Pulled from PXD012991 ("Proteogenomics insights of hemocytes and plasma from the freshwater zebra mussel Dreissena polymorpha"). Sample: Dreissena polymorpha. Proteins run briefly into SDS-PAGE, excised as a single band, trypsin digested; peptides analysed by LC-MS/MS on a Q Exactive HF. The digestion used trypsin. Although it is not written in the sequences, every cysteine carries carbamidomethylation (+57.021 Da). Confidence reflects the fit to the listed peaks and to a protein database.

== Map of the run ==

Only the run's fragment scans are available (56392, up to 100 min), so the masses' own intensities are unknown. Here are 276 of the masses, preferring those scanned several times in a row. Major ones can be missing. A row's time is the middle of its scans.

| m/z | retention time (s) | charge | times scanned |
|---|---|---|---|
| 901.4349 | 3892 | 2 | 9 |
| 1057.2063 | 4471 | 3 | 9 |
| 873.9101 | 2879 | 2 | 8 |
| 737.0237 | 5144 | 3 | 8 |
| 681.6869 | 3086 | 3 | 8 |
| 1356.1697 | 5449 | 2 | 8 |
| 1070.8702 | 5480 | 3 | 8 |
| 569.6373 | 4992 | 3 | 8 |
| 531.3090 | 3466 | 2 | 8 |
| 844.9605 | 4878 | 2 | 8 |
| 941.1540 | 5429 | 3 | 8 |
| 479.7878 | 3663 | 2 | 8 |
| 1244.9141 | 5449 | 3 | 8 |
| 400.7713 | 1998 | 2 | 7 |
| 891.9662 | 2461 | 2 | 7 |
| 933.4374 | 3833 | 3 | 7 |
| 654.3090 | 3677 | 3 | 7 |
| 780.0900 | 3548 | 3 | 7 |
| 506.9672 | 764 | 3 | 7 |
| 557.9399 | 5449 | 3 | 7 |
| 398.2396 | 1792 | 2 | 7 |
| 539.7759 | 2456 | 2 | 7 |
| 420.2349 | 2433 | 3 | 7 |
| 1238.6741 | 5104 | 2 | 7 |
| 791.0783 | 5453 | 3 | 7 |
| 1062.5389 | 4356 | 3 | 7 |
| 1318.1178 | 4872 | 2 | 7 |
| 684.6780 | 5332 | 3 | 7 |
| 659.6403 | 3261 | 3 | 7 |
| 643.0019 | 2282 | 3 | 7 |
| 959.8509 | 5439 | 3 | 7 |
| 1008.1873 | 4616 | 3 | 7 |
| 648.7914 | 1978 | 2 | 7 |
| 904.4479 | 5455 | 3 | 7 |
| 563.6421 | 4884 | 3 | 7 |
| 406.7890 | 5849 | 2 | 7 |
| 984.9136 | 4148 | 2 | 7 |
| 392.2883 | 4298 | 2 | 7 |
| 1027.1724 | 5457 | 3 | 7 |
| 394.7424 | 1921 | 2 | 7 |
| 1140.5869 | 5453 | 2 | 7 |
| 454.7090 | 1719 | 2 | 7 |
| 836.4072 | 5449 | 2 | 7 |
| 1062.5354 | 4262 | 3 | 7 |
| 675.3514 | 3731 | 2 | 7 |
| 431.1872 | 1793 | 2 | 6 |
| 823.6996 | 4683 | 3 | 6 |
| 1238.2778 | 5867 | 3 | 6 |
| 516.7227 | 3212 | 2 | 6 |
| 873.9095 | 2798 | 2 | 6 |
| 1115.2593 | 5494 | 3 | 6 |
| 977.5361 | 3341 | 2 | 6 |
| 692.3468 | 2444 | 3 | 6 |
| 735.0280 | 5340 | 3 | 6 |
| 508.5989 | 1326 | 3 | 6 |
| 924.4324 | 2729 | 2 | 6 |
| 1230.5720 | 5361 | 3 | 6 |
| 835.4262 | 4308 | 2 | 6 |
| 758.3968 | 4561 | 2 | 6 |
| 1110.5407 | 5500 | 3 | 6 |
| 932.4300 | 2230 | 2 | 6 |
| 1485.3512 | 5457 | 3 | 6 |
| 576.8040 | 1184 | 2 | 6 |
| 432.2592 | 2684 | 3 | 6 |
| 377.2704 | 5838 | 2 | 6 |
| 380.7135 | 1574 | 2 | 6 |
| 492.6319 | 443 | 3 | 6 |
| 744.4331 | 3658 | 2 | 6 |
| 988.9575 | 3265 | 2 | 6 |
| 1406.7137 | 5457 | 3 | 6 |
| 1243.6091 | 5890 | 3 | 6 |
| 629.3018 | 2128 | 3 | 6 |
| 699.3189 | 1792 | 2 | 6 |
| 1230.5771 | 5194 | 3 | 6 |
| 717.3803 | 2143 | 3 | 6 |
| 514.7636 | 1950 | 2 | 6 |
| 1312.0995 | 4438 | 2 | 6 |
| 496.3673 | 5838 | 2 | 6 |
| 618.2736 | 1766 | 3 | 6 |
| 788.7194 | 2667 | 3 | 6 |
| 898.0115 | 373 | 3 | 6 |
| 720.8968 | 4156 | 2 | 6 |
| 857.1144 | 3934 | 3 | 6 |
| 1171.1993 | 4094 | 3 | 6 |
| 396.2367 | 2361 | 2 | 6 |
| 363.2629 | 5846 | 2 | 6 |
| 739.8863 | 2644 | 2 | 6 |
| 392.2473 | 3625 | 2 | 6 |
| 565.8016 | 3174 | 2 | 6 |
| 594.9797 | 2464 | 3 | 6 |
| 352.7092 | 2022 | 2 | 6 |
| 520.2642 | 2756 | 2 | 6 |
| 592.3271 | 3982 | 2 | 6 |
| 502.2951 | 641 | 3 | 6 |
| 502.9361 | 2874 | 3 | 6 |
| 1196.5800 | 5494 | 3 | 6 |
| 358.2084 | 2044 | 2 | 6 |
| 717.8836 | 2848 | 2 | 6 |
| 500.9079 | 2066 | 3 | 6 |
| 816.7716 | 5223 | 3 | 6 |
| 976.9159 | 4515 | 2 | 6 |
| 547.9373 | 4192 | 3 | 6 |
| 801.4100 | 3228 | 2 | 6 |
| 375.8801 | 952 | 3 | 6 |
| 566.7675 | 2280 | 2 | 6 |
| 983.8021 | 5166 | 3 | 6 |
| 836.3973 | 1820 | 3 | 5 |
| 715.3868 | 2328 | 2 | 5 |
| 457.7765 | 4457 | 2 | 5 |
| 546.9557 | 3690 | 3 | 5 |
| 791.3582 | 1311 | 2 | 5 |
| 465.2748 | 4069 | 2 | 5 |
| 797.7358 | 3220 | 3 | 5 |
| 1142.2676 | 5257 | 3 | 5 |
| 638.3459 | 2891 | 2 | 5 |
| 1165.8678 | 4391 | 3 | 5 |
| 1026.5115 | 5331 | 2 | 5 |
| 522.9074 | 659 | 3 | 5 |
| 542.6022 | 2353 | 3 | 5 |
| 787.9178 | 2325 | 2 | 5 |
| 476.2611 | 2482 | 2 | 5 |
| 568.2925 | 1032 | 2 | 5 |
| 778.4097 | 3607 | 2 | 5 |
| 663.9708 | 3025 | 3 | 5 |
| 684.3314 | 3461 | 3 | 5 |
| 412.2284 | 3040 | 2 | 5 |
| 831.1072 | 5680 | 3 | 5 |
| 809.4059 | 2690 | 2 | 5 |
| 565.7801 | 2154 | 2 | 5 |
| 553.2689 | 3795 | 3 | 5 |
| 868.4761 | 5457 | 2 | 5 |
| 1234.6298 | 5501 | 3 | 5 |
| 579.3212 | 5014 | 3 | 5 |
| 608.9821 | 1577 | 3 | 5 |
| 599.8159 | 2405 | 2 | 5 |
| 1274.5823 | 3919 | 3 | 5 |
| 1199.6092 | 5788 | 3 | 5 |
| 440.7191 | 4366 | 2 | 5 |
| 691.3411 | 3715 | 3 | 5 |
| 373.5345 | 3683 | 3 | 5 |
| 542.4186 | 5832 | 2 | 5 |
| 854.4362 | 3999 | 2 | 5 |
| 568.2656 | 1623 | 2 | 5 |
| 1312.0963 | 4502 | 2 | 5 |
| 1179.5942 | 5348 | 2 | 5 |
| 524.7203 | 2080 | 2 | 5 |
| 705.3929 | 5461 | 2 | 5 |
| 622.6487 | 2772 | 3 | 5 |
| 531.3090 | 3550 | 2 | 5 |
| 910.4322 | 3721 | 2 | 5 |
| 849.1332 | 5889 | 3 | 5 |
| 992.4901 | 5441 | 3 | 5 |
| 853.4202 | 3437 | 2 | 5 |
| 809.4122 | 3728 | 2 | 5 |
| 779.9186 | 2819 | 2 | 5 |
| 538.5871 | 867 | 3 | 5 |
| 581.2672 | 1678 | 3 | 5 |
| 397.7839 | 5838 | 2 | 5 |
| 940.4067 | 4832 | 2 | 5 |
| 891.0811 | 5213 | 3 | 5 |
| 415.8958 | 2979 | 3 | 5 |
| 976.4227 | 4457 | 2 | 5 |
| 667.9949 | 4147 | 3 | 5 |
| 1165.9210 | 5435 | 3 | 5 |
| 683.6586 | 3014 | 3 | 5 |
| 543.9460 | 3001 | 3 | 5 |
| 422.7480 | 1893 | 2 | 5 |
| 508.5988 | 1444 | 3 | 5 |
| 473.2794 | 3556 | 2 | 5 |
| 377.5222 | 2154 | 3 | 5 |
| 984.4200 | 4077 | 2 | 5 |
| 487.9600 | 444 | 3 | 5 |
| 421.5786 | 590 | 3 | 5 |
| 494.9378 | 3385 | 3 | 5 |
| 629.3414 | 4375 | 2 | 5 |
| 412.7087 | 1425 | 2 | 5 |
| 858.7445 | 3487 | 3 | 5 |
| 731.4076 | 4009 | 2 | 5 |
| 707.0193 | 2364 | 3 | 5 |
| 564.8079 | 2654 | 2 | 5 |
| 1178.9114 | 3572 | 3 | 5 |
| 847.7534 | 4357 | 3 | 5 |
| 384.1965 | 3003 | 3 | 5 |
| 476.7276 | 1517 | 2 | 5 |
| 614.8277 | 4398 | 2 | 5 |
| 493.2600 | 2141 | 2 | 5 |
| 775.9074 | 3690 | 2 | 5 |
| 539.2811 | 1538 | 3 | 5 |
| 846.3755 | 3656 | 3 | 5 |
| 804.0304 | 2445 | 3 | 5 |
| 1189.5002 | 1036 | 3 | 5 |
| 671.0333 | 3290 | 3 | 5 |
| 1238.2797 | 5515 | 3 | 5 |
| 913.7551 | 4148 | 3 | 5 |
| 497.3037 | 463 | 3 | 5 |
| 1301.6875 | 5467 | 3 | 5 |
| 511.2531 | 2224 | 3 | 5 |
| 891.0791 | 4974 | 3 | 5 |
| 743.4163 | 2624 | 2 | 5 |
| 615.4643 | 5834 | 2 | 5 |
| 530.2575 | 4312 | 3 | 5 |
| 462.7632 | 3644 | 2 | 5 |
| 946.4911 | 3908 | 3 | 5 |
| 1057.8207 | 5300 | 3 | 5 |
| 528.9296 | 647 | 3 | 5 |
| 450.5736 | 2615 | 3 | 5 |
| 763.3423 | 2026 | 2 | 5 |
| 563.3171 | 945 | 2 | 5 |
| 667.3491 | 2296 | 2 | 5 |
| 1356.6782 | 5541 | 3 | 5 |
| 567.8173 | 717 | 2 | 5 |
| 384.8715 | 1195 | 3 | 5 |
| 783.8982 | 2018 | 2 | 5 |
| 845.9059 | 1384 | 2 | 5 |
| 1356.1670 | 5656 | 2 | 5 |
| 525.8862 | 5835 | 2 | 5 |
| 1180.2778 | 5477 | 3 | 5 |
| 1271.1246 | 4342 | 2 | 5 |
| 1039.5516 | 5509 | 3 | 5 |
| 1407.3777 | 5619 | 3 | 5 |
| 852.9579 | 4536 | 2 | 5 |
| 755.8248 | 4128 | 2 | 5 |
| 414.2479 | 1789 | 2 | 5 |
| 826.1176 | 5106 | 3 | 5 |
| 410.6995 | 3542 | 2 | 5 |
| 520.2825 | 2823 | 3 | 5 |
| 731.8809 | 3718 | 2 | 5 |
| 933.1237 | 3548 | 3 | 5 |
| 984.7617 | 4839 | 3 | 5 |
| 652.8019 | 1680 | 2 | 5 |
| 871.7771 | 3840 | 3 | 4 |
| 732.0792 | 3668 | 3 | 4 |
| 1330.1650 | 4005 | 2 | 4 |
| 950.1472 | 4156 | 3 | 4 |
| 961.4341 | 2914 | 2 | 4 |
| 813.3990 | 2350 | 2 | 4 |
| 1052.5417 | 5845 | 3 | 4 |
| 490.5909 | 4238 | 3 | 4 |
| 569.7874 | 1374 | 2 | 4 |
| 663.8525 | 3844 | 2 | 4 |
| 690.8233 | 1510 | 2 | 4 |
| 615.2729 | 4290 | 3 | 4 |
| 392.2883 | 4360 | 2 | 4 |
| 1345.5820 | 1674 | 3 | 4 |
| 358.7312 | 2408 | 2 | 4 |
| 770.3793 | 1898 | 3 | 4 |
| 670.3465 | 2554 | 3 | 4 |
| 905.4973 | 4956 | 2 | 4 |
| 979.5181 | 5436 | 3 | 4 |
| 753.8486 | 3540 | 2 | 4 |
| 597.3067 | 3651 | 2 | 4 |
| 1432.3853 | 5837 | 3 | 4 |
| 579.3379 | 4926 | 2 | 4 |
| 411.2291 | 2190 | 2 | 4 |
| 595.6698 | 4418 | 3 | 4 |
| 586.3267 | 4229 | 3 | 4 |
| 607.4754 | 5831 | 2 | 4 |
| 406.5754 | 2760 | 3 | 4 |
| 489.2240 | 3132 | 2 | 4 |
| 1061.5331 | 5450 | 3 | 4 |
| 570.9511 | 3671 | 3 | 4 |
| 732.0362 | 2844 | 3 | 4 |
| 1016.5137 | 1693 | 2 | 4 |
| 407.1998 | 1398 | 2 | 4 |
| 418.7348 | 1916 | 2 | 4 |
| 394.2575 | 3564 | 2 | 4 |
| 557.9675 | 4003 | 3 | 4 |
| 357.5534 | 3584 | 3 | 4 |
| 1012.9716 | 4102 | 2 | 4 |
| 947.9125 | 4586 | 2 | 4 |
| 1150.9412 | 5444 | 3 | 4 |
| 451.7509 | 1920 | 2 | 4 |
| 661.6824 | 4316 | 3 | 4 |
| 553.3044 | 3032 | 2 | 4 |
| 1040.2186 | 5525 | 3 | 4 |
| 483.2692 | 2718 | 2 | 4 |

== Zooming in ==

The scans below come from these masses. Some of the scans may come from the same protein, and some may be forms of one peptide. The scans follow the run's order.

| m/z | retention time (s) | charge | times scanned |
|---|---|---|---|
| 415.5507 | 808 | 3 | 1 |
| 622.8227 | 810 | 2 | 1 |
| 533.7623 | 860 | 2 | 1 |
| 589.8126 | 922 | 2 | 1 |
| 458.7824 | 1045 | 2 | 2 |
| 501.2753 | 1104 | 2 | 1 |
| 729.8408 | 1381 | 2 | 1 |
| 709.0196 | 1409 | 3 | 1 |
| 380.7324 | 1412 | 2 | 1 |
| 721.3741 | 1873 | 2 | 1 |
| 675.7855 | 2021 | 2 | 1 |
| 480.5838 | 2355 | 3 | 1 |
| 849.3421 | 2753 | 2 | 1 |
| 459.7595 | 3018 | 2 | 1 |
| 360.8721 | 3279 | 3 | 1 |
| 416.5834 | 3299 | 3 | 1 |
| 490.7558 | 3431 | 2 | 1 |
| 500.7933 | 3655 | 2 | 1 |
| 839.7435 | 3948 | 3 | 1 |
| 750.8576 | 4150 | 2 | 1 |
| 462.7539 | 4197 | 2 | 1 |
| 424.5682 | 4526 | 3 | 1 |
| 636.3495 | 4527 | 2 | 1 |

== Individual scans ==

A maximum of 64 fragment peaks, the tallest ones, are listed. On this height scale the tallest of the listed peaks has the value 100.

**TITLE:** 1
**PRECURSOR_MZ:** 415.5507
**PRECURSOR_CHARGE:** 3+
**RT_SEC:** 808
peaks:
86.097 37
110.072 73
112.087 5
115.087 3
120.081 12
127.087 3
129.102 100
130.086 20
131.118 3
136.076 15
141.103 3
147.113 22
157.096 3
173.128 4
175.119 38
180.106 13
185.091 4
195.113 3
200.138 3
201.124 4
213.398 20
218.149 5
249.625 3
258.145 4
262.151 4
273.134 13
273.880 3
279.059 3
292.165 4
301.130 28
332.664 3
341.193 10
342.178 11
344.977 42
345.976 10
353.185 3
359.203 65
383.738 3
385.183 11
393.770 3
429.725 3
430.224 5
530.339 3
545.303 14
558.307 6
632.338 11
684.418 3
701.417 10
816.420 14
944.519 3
Annotated peaks:
110.072: imm(H)
112.087: imm(R-NH3)
136.076: imm(Y)
157.096: int(PS-CO)
175.119: y1
180.106: y3++
185.091: int(PS)
262.151: y2
273.134: a2
292.165: int(YK)
301.130: b2
341.193: y3-H2O
342.178: y3-NH3
359.203: y3
385.183: b7-H2O++
545.303: y5
632.338: y6
816.420: y8
944.519: y9
Hits:
- HYKPSSSVPSR [99%]

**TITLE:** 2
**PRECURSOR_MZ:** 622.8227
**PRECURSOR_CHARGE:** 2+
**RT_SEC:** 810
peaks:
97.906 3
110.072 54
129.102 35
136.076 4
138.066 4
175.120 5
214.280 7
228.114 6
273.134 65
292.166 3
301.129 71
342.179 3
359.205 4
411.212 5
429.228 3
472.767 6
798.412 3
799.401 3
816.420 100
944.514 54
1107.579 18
The same neutral mass as scan 1, in a different charge state and at about the same time. The peaks in common include that scan's b2, y1, y3, y8 and y9.
Annotated peaks:
110.072: imm(H)
136.076: imm(Y)
175.120: y1
273.134: a2
292.166: int(YK)
301.129: b2
342.179: y3-NH3
359.205: y3
411.212: b3-H2O
429.228: b3
472.767: y9++
798.412: y8-H2O
799.401: y8-NH3
816.420: y8
944.514: y9
1107.579: y10
Hits:
- HYKPSSSVPSR [99%]

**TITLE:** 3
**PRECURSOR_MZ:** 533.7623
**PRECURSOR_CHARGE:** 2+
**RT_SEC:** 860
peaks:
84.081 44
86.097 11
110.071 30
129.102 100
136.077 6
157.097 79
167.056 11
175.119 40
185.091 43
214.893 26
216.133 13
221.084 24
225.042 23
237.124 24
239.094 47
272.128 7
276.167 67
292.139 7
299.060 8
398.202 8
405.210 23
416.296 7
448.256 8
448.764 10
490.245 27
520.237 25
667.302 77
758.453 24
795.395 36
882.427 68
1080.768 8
Annotated peaks:
84.081: imm(K-NH3)
157.097: a2
175.119: y1
185.091: b2
216.133: int(SK)
272.128: b3
276.167: y2
398.202: y6++
405.210: y3
490.245: y8++
520.237: y4
667.302: y5
795.395: y6
882.427: y7
Hits:
- SPSKFDETR [99%]

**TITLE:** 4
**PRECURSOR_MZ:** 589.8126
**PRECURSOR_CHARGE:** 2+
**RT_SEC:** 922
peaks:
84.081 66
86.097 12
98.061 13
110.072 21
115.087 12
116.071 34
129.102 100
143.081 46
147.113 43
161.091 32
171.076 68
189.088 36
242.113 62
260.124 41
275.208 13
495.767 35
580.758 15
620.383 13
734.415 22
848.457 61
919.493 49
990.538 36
Annotated peaks:
84.081: imm(K-NH3)
115.087: int(AA-CO)
129.102: y1-H2O
143.081: int(AA)
147.113: y1
161.091: a2
171.076: b2-H2O
189.088: b2
242.113: b3-H2O
260.124: b3
275.208: y2
495.767: y10++
620.383: y5
734.415: y7
848.457: y8
919.493: y9
990.538: y10
Hits:
- STAANGGPTFKK [99%]

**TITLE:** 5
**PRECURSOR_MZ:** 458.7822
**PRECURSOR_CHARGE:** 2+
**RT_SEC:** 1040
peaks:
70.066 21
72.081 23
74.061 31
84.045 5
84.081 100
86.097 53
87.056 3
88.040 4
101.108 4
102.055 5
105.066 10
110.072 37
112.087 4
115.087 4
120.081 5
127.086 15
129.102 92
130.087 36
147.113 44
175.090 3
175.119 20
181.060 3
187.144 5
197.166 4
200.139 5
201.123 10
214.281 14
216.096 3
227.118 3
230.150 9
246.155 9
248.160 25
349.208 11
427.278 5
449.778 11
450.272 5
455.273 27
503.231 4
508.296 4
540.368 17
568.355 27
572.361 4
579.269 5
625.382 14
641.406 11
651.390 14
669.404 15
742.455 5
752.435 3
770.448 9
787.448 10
Annotated peaks:
74.061: imm(T)
84.081: imm(K-NH3)
86.097: imm(L/I)
87.056: imm(N)
101.108: imm(K)
112.087: imm(R-NH3)
129.102: y1-H2O
130.087: y1-NH3
147.113: y1
230.150: y2-H2O
248.160: y2
349.208: y3
427.278: a4
449.778: precursor-H2O++
450.272: precursor-NH3++
455.273: b4
568.355: b5
641.406: a6
651.390: b6-H2O
669.404: b6
742.455: a7
752.435: b7-H2O
770.448: b7
Hits:
- RINALTTK [95%]

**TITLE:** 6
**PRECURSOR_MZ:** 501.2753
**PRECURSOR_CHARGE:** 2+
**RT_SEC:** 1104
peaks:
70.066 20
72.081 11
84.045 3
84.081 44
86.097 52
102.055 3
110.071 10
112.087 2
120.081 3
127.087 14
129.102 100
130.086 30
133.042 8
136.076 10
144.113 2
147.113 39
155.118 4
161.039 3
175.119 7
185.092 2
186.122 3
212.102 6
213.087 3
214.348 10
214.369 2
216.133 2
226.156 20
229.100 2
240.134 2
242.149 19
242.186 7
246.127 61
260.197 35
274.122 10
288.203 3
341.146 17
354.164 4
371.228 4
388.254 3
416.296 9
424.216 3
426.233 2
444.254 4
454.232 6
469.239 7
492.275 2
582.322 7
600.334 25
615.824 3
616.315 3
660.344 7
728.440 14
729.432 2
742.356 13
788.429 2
Annotated peaks:
70.066: imm(P)
84.045: imm(E-H2O)
84.081: imm(K-NH3)
86.097: imm(L/I)
102.055: imm(E)
129.102: y1-H2O
130.086: y1-NH3
133.042: a1
147.113: y1
212.102: int(PN)
226.156: int(KP)
242.186: y2-H2O
246.127: a2
260.197: y2
274.122: b2
341.146: int(PNE)
371.228: y3-H2O
454.232: int(PNEI)
469.239: int(KPNE)
492.275: precursor-H2O++
582.322: y5-H2O
600.334: y5
742.356: b6
Hits:
- CIKPNEIK [95%]

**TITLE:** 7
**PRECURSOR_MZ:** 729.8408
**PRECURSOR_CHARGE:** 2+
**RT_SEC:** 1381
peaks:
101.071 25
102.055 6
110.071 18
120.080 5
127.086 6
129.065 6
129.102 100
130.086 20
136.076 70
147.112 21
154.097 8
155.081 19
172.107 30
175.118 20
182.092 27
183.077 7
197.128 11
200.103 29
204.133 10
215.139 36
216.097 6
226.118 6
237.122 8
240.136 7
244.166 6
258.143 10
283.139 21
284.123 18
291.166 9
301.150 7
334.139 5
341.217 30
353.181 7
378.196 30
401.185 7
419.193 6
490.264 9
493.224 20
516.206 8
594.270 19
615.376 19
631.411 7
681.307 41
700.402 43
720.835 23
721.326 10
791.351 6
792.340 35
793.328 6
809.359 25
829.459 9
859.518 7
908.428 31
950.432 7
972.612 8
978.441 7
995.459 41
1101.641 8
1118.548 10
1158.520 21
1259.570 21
Annotated peaks:
101.071: a1
129.102: y1-H2O
130.086: y1-NH3
136.076: imm(Y)
147.112: y1
172.107: a2
182.092: b2-H2O
183.077: b2-NH3
200.103: b2
204.133: y2
216.097: int(QS)
283.139: b3-H2O
284.123: b3-NH3
291.166: y3
301.150: b3
378.196: y4
493.224: y5
594.270: y6
681.307: y7
720.835: precursor-H2O++
721.326: precursor-NH3++
791.351: y8-H2O
792.340: y8-NH3
809.359: y8
908.428: y9
978.441: y10-NH3
995.459: y10
1158.520: y11
1259.570: y12
Hits:
- QATYSVQSTDSSGK [99%]

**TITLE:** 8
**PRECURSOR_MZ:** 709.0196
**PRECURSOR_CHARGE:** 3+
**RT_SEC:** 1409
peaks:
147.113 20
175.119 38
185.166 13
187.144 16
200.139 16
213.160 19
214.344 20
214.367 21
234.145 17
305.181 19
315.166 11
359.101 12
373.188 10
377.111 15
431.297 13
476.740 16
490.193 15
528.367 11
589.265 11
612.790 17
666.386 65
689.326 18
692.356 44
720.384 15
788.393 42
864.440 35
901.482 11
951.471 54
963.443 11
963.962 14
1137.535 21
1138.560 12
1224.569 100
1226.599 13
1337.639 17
Annotated peaks:
147.113: y1
185.166: int(IV-CO)
200.139: b2
213.160: int(IV)
234.145: y2
305.181: y3
315.166: b3
359.101: int(DTC-H2O)
373.188: int(CIV)
377.111: int(DTC)
490.193: int(DTCI)
612.790: y13++
689.326: b6
720.384: y7
788.393: b7
864.440: y9
901.482: b8
951.471: y10
1137.535: y12
1224.569: y13
1337.639: y14
Hits:
- AKDTCIVISGESGSGKTEASK [99%]

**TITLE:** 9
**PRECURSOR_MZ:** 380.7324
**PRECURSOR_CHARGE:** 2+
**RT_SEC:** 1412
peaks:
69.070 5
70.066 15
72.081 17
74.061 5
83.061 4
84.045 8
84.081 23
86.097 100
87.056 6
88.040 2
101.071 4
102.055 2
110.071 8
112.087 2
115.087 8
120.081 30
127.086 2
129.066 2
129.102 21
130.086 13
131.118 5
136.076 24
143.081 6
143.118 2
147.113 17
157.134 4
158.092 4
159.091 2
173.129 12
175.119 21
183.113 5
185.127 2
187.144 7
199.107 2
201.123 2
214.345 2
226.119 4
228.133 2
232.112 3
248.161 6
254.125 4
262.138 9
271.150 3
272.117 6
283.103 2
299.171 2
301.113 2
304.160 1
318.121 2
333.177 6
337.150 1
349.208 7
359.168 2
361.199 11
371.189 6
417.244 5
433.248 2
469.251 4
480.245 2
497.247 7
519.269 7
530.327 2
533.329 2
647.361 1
Against scan 5, the neutral mass is about 156.10 Da lighter. Recurring here: that scan's y1, y2 and y3. Moved by the same mass: that scan's b4 to 299.171 (b3 here).
Annotated peaks:
74.061: imm(T)
84.081: imm(K-NH3)
86.097: imm(L/I)
87.056: imm(N)
129.102: y1-H2O
130.086: y1-NH3
147.113: y1
228.133: b2
248.161: y2
299.171: b3
349.208: y3
533.329: y5
Hits:
- INALTTK [99%]

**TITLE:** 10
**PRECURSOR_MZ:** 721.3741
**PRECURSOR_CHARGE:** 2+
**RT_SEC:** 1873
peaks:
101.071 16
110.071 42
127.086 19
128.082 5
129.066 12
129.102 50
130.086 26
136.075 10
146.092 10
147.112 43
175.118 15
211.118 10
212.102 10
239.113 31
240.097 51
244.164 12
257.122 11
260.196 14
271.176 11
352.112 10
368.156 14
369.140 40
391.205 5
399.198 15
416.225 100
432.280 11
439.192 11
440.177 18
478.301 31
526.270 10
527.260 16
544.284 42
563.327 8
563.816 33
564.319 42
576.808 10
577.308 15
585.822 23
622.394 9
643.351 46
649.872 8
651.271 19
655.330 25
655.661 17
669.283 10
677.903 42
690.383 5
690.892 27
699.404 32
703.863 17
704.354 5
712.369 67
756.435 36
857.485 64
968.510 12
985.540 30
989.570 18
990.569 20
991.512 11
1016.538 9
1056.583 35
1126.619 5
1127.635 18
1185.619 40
Annotated peaks:
101.071: a1
175.118: y1
239.113: b2-H2O
240.097: b2-NH3
257.122: b2
368.156: b3-H2O
369.140: b3-NH3
399.198: y4-NH3
416.225: y4
439.192: b4-H2O
440.177: b4-NH3
526.270: y5-H2O
527.260: y5-NH3
544.284: y5
643.351: y6
669.283: b6-NH3
712.369: precursor-H2O++
756.435: y7
857.485: y8
968.510: y9-NH3
985.540: y9
1056.583: y10
1185.619: y11
Hits:
- QQEAQTLVQPSGR [99%]

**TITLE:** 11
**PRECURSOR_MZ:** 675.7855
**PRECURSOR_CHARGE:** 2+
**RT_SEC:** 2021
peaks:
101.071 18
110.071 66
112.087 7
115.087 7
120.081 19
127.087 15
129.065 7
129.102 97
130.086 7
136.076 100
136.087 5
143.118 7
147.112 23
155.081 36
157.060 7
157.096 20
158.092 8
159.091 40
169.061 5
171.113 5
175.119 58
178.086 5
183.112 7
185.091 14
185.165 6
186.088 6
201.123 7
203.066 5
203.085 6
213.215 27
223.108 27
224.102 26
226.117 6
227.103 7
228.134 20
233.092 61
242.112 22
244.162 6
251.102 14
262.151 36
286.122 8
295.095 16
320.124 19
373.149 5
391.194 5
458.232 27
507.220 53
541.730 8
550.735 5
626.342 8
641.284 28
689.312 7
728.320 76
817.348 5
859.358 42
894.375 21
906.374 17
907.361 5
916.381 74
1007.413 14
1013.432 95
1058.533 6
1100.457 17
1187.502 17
Annotated peaks:
112.087: imm(R-NH3)
127.087: int(PG-CO)
136.076: imm(Y)
155.081: int(PG)
157.096: int(SP-CO)
158.092: y1-NH3
175.119: y1
185.091: int(SP)
223.108: a2
224.102: int(SPG-H2O)
233.092: b2-H2O
242.112: int(SPG)
251.102: b2
262.151: y2
286.122: int(PGM)
320.124: b3-H2O
391.194: y3
507.220: y9++
541.730: y10-H2O++
550.735: y10++
641.284: y5
728.320: y6
859.358: y7
916.381: y8
1013.432: y9
1100.457: y10
1187.502: y11
Hits:
- YSSPGMSSYESR [99%]

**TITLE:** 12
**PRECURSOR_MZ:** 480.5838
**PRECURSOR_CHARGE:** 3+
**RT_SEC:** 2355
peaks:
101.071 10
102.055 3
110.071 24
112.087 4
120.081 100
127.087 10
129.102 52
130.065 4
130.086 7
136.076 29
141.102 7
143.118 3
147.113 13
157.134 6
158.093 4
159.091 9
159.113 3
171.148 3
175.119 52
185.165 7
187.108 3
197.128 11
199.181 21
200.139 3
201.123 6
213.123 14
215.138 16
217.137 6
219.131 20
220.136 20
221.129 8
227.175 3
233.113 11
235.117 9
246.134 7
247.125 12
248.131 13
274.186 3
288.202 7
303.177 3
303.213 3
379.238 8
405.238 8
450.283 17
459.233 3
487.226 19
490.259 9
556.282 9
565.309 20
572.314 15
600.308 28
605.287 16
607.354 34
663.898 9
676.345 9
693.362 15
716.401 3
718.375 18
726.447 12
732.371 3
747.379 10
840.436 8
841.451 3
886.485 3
Annotated peaks:
101.071: imm(Q)
112.087: imm(R-NH3)
120.081: imm(F)
158.093: y1-NH3
175.119: y1
303.213: y2
450.283: y3
459.233: a4
487.226: b4
565.309: y4
572.314: a5
600.308: b5
676.345: y5-NH3
693.362: y5
747.379: b6
840.436: y6
Hits:
- NRDTLFQDFKR [99%]

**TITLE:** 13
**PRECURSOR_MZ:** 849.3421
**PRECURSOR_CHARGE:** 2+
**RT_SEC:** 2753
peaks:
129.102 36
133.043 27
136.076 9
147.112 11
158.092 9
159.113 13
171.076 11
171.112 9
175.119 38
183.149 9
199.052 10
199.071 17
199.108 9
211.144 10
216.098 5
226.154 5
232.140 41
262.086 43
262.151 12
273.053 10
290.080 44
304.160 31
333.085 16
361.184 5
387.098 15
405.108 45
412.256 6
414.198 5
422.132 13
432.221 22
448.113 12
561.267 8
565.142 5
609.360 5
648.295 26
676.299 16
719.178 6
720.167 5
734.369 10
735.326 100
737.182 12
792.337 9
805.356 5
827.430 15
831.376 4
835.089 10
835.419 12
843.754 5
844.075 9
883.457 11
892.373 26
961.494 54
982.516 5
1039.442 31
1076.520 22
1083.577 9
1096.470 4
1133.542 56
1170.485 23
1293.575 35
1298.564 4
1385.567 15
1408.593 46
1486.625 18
Annotated peaks:
133.043: a1
158.092: y1-NH3
175.119: y1
232.140: y2
262.086: a2
290.080: b2
333.085: int(DCG)
361.184: y3
387.098: b3-H2O
405.108: b3
432.221: y4
448.113: int(DCGD)
561.267: y5
565.142: b4
648.295: y6
719.178: b6-H2O
735.326: y7
737.182: b6
961.494: y9
1076.520: y10
1133.542: y11
1293.575: y12
1408.593: y13
Hits:
- CEDCGDLLSSEAEGR [99%]
Further peaks fit a co-eluting peptide: IPTSQMFSEGNGGESR (2+), giving b2 211.144, y2 262.151, y7 676.299, y9 892.373, y10 1039.442, y11 1170.485, y13 1385.567, y14 1486.625

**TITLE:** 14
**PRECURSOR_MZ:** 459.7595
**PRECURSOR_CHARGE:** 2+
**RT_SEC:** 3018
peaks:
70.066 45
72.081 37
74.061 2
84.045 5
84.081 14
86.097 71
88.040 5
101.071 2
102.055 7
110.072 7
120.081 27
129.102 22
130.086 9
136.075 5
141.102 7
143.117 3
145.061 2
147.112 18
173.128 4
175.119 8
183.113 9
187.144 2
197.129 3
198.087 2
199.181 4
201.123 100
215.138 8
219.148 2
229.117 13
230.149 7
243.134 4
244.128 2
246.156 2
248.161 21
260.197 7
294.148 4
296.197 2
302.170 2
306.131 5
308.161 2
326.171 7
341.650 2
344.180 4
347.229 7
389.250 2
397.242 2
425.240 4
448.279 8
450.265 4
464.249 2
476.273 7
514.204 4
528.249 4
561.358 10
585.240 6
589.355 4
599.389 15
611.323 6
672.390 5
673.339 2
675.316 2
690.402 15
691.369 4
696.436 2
Annotated peaks:
72.081: imm(V)
74.061: imm(T)
84.045: imm(E-H2O)
84.081: imm(K-NH3)
86.097: imm(L/I)
88.040: a1
102.055: imm(E)
129.102: y1-H2O
130.086: y1-NH3
147.112: y1
187.144: int(LT-CO)
197.129: int(LT-H2O)
201.123: a2
215.138: int(LT)
229.117: b2
230.149: y2-H2O
243.134: int(LE)
248.161: y2
302.170: int(TVT)
326.171: int(ELT-H2O)
344.180: int(ELT)
347.229: y3
448.279: y4
561.358: y5
672.390: y6-H2O
690.402: y6
Hits:
- DLELTVTK [95%]

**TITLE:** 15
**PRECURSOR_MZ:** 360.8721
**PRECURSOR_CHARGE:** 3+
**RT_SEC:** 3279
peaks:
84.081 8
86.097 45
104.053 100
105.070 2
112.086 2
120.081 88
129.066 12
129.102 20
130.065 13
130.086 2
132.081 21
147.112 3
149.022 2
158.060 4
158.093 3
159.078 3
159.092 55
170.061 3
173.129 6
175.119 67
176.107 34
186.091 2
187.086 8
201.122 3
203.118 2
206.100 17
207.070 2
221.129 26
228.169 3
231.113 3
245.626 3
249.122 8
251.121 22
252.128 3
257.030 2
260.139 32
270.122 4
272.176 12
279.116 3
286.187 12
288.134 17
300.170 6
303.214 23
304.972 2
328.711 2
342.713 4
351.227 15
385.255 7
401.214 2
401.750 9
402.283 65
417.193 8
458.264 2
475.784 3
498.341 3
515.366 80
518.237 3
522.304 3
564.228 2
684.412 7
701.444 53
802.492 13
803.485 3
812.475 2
Annotated peaks:
84.081: imm(K-NH3)
86.097: imm(L/I)
104.053: imm(M)
112.086: imm(R-NH3)
120.081: imm(F)
158.093: y1-NH3
159.092: imm(W)
175.119: y1
221.129: int(FT-CO)
228.169: int(VK)
231.113: int(FT-H2O)
249.122: int(FT)
251.121: a2
260.139: int(TW-CO)
270.122: int(TW-H2O)
272.176: int(WL-CO)
279.116: b2
286.187: y2-NH3
288.134: int(TW)
300.170: int(WL)
303.214: y2
342.713: y5-NH3++
351.227: y5++
385.255: y3-NH3
401.750: y6++
402.283: y3
498.341: y4-NH3
515.366: y4
684.412: y5-NH3
701.444: y5
802.492: y6
Hits:
- MFTWLVKR [50%]
- MFTWIVKR [50%]

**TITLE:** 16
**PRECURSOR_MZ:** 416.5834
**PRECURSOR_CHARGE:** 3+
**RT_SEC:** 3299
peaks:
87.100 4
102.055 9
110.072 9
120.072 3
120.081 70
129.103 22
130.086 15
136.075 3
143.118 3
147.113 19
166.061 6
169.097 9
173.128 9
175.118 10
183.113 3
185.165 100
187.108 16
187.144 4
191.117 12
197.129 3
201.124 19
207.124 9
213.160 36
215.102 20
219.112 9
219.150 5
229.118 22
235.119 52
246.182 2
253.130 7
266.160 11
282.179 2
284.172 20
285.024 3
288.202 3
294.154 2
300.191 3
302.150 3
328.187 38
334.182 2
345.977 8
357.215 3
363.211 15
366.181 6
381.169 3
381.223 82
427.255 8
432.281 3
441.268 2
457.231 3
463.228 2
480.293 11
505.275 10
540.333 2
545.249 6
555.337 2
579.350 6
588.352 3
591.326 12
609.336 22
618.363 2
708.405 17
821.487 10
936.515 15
Annotated peaks:
102.055: imm(E)
110.072: imm(H)
129.103: y1-H2O
130.086: y1-NH3
147.113: y1
185.165: a2
187.108: int(VD-CO)
191.117: y3++
197.129: int(VP)
201.124: int(DL-CO)
207.124: int(PH-CO)
213.160: b2
215.102: int(VD)
229.118: int(DL)
235.119: int(PH)
266.160: y2-H2O
284.172: y2
328.187: int(IVD)
381.223: y3
427.255: b4
441.268: int(IVDL)
457.231: int(DLVE)
463.228: int(EVPH)
480.293: y4
540.333: b5
591.326: y5-H2O
609.336: y5
708.405: y6
821.487: y7
936.515: y8
Hits:
- VIVDLVEVPHK [99%]

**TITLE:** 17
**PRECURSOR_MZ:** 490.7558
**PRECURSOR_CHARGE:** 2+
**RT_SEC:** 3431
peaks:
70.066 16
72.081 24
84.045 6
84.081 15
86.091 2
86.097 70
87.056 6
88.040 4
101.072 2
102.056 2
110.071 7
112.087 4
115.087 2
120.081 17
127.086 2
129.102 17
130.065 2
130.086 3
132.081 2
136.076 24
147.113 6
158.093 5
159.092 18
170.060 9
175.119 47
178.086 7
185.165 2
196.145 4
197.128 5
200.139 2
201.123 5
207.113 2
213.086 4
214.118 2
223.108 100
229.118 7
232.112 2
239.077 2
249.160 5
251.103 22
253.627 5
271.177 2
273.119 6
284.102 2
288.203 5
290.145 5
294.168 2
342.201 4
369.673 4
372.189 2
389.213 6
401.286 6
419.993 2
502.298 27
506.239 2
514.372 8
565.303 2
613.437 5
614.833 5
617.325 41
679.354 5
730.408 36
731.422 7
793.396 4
Annotated peaks:
72.081: imm(V)
86.097: imm(L/I)
88.040: imm(D)
112.087: imm(R-NH3)
136.076: imm(Y)
158.093: y1-NH3
175.119: y1
201.123: int(ID-CO)
223.108: a2
229.118: int(ID)
251.103: b2
273.119: y2-NH3
290.145: y2
342.201: int(IDL)
372.189: y3-NH3
389.213: y3
502.298: y4
617.325: y5
730.408: y6
Hits:
- SYIDLVDR [99%]

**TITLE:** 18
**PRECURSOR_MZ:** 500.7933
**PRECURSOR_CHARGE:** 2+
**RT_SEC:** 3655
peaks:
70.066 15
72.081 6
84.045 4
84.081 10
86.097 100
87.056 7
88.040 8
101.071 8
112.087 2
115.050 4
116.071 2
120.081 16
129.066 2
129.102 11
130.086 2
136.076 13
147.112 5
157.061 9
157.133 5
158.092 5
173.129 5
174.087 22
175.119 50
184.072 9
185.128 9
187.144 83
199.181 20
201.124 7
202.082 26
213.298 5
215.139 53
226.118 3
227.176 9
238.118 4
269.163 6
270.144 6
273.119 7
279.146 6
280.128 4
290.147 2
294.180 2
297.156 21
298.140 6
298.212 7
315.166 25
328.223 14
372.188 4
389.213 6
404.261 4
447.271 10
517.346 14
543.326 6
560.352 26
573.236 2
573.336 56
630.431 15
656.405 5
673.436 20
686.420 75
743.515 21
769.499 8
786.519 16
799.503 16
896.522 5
Annotated peaks:
72.081: imm(V)
86.097: imm(L/I)
87.056: a1
88.040: imm(D)
112.087: imm(R-NH3)
157.133: int(IA-CO)
158.092: y1-NH3
173.129: int(SI-CO)
174.087: a2
175.119: y1
184.072: b2-H2O
185.128: int(IA)
199.181: int(II-CO)
201.124: int(SI)
202.082: b2
227.176: int(II)
273.119: y2-NH3
290.147: y2
297.156: b3-H2O
298.140: b3-NH3
298.212: int(IIA)
315.166: b3
372.188: y3-NH3
389.213: y3
573.336: y5
686.420: y6
799.503: y7
Hits:
- NSIIALVDR [99%]

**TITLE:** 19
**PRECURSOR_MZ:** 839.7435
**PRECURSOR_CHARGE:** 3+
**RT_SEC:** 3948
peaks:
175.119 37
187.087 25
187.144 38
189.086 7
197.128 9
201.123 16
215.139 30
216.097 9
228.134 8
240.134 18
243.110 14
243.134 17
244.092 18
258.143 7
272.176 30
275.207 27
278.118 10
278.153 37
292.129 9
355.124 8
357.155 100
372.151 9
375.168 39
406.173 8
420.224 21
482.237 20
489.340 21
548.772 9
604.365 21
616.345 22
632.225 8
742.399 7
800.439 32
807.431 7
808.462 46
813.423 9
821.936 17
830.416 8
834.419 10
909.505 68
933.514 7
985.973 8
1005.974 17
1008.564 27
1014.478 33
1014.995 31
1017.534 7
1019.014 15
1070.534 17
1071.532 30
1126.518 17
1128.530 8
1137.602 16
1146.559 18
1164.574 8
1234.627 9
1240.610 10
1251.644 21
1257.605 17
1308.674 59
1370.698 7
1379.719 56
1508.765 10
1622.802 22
Annotated peaks:
187.144: int(TL-CO)
189.086: b2
197.128: int(TL-H2O)
201.123: int(VT)
215.139: int(TL)
216.097: int(NE-CO)
228.134: int(LGG)
240.134: int(VTG-H2O)
243.110: int(QN)
244.092: int(NE)
258.143: int(VTG)
275.207: y2
292.129: int(YQ)
357.155: b3-H2O
372.151: int(QNE)
375.168: b3
406.173: int(YQN)
489.340: y4
604.365: y5
808.462: y7
909.505: y8
985.973: y18++
1005.974: y19-NH3++
1008.564: y9
1014.478: y19++
1137.602: y10
1234.627: y11-NH3
1251.644: y11
1308.674: y12
1379.719: y13
1508.765: y14
1622.802: y15
Hits:
- STWLGGYQNEAGNEVTGFDTLKK selected as M+2 [99%]

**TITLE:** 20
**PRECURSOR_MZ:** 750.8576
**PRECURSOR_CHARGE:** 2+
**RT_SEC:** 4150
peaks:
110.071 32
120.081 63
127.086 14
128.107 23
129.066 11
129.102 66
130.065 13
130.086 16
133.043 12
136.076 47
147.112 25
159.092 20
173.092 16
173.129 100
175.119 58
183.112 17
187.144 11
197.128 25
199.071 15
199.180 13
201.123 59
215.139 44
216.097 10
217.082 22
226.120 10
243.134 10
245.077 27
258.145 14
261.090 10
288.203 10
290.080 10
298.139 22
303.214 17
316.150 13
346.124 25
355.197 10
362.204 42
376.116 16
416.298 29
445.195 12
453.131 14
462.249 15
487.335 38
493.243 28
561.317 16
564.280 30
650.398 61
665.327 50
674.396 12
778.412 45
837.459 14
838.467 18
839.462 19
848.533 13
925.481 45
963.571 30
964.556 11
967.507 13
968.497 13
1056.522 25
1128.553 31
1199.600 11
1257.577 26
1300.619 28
Annotated peaks:
120.081: imm(F)
129.102: y1-H2O
130.086: y1-NH3
147.112: y1
173.129: a2
183.112: b2-H2O
201.123: b2
258.145: y2-NH3
298.139: b3-H2O
316.150: b3
346.124: int(TDE)
362.204: y3
376.116: int(DEM)
445.195: b4
493.243: y4
564.280: y5
665.327: y6
778.412: y7
925.481: y8
1056.522: y9
Hits:
- VTDEMFLTAMSQK [99%]
Further peaks fit a co-eluting peptide: EIECEYIVTWR (2+), giving y1 175.119, b2 243.134, y3 462.249, y4 561.317, y5 674.396, y6 837.459

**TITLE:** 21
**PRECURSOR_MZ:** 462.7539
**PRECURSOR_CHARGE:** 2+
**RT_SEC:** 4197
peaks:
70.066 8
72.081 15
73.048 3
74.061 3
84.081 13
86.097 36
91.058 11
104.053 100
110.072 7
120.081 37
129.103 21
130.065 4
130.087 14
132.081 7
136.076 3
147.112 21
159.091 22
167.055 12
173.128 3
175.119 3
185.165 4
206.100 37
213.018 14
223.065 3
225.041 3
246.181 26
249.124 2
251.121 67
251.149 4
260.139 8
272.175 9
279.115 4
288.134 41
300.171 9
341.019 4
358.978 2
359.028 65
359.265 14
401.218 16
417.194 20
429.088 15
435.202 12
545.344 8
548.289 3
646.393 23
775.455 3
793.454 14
Annotated peaks:
72.081: imm(V)
74.061: imm(T)
84.081: imm(K-NH3)
86.097: imm(L/I)
104.053: imm(M)
120.081: imm(F)
129.103: y1-H2O
130.087: y1-NH3
147.112: y1
159.091: imm(W)
246.181: y2
249.124: int(FT)
251.121: a2
260.139: int(TW-CO)
272.175: int(WL-CO)
279.115: b2
288.134: int(TW)
300.171: int(WL)
359.265: y3
401.218: int(TWL)
417.194: int(FTW-H2O)
435.202: int(FTW)
545.344: y4
548.289: int(FTWL)
646.393: y5
775.455: y6-H2O
793.454: y6
Hits:
- MFTWLVK [50%]
- MFTWIVK [50%]

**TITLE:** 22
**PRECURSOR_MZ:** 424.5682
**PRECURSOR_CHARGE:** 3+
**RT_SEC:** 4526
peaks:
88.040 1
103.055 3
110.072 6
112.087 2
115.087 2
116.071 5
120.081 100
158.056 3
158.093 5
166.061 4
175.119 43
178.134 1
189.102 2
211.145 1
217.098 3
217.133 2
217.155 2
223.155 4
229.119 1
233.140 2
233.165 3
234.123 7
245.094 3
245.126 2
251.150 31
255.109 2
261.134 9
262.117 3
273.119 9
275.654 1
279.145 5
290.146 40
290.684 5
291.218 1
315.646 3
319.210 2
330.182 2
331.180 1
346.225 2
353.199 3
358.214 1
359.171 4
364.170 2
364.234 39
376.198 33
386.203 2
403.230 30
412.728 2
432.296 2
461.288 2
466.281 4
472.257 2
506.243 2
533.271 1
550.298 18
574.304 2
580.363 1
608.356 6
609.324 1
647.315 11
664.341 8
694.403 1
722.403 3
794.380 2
Annotated peaks:
88.040: imm(D)
110.072: imm(H)
112.087: imm(R-NH3)
120.081: imm(F)
158.093: y1-NH3
175.119: y1
211.145: int(LP)
223.155: a2
229.119: int(LD)
233.140: b2-H2O
234.123: int(FN-CO)
251.150: b2
262.117: int(FN)
273.119: y2-NH3
275.654: y4++
290.146: y2
346.225: b3-H2O
358.214: int(LPF)
359.171: int(PFN)
364.234: b3
386.203: y3-NH3
403.230: y3
461.288: b4
472.257: int(LPFN)
506.243: int(PFNF)
533.271: y4-NH3
550.298: y4
580.363: a5
608.356: b5
647.315: y5-NH3
664.341: y5
694.403: a6
722.403: b6
794.380: y6-NH3
Hits:
- LHLPFNFLDR [99%]

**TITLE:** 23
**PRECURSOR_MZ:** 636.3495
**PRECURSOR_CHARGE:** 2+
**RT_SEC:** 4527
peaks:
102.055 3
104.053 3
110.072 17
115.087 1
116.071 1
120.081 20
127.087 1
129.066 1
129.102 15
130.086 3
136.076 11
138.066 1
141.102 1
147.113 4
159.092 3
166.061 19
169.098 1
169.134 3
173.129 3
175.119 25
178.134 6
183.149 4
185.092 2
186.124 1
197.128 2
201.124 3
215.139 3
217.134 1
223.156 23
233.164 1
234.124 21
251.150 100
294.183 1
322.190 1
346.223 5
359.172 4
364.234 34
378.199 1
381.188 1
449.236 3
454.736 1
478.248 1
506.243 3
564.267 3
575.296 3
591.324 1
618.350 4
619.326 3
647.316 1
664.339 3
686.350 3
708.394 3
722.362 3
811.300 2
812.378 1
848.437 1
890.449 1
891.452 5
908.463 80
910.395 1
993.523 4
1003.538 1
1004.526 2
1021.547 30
The same neutral mass as scan 22, at another charge and at about the same time. Shared peaks include that scan's b2, b3, y1 and y5.
Annotated peaks:
110.072: imm(H)
120.081: imm(F)
175.119: y1
223.156: a2
251.150: b2
346.223: b3-H2O
359.172: int(PFN)
364.234: b3
454.736: y7++
506.243: int(PFNF)
619.326: int(PFNFL)
647.316: y5-NH3
664.339: y5
890.449: y7-H2O
908.463: y7
1003.538: y8-H2O
1004.526: y8-NH3
1021.547: y8
Hits:
- LHLPFNFLDR [90%]

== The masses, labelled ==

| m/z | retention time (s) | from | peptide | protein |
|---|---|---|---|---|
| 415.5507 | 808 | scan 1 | HYKPSSSVPSR | Methyltransferase type 11 domain-containing protein (A0A9D4R9N1) |
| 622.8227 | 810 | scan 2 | HYKPSSSVPSR | Methyltransferase type 11 domain-containing protein (A0A9D4R9N1) |
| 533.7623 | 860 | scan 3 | SPSKFDETR | Myosin ID (A0A9D4HHM2) |
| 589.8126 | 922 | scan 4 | STAANGGPTFKK | Myosin ID (A0A9D4HHM2) |
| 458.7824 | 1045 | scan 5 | RINALTTK | LIM zinc-binding domain-containing protein (A0A9D4ELF1) |
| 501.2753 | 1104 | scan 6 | CIKPNEIK | Myosin ID (A0A9D4HHM2) |
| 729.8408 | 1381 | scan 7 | QATYSVQSTDSSGK | LIM zinc-binding domain-containing protein (A0A9D4ELF1) |
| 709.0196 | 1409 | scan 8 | AKDTCIVISGESGSGKTEASK | Myosin ID (A0A9D4HHM2) |
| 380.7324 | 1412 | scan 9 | INALTTK | LIM zinc-binding domain-containing protein (A0A9D4ELF1) |
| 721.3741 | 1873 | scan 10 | QQEAQTLVQPSGR | LIM zinc-binding domain-containing protein (A0A9D4ELF1) |
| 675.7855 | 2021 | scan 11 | YSSPGMSSYESR | LIM zinc-binding domain-containing protein (A0A9D4ELF1) |
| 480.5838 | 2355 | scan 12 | NRDTLFQDFKR | Myosin ID (A0A9D4HHM2) |
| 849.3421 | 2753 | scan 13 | CEDCGDLLSSEAEGR | LIM zinc-binding domain-containing protein (A0A9D4ELF1) |
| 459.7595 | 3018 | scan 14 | DLELTVTK | Myosin ID (A0A9D4HHM2) |
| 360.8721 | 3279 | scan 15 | MFTWLVKR (I or L uncertain) | Myosin ID (A0A9D4HHM2) |
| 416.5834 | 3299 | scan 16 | VIVDLVEVPHK | Myosin ID (A0A9D4HHM2) |
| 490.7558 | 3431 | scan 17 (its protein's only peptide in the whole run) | SYIDLVDR | ACB domain-containing protein (A0A9D4CDN6) (rests on one peptide) |
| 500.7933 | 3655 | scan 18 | NSIIALVDR | Myosin ID (A0A9D4HHM2) |
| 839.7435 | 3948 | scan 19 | STWLGGYQNEAGNEVTGFDTLKK selected as M+2 | Methyltransferase type 11 domain-containing protein (A0A9D4R9N1) |
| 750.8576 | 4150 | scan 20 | VTDEMFLTAMSQK | Myosin ID (A0A9D4HHM2) |
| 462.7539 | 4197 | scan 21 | MFTWLVK (I or L uncertain) | Myosin ID (A0A9D4HHM2) |
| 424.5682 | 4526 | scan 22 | LHLPFNFLDR | Methyltransferase type 11 domain-containing protein (A0A9D4R9N1) |
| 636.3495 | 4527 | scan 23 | LHLPFNFLDR | Methyltransferase type 11 domain-containing protein (A0A9D4R9N1) |

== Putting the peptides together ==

- Scans 1, 2, 19, 22 and 23: 3 peptides of Methyltransferase type 11 domain-containing protein (DPMN_101365, A0A9D4R9N1). These scans cover residues 88-98, 198-207 and 234-256 of its 295 residues.
- Scans 3, 4, 6, 8, 12, 14, 15, 16, 18, 20 and 21: 11 peptides of Myosin ID (DPMN_061933, A0A9D4HHM2). These scans cover residues 95-115, 357-364, 446-456, 472-484, 529-539, 576-584, 595-611, 963-970 and 987-998 of its 1010 residues.
- Scans 5, 7, 9, 10, 11 and 13: 6 peptides of LIM zinc-binding domain-containing protein (DPMN_157902, A0A9D4ELF1). These scans cover residues 113-137, 144-157, 508-522 and 540-547 of its 552 residues.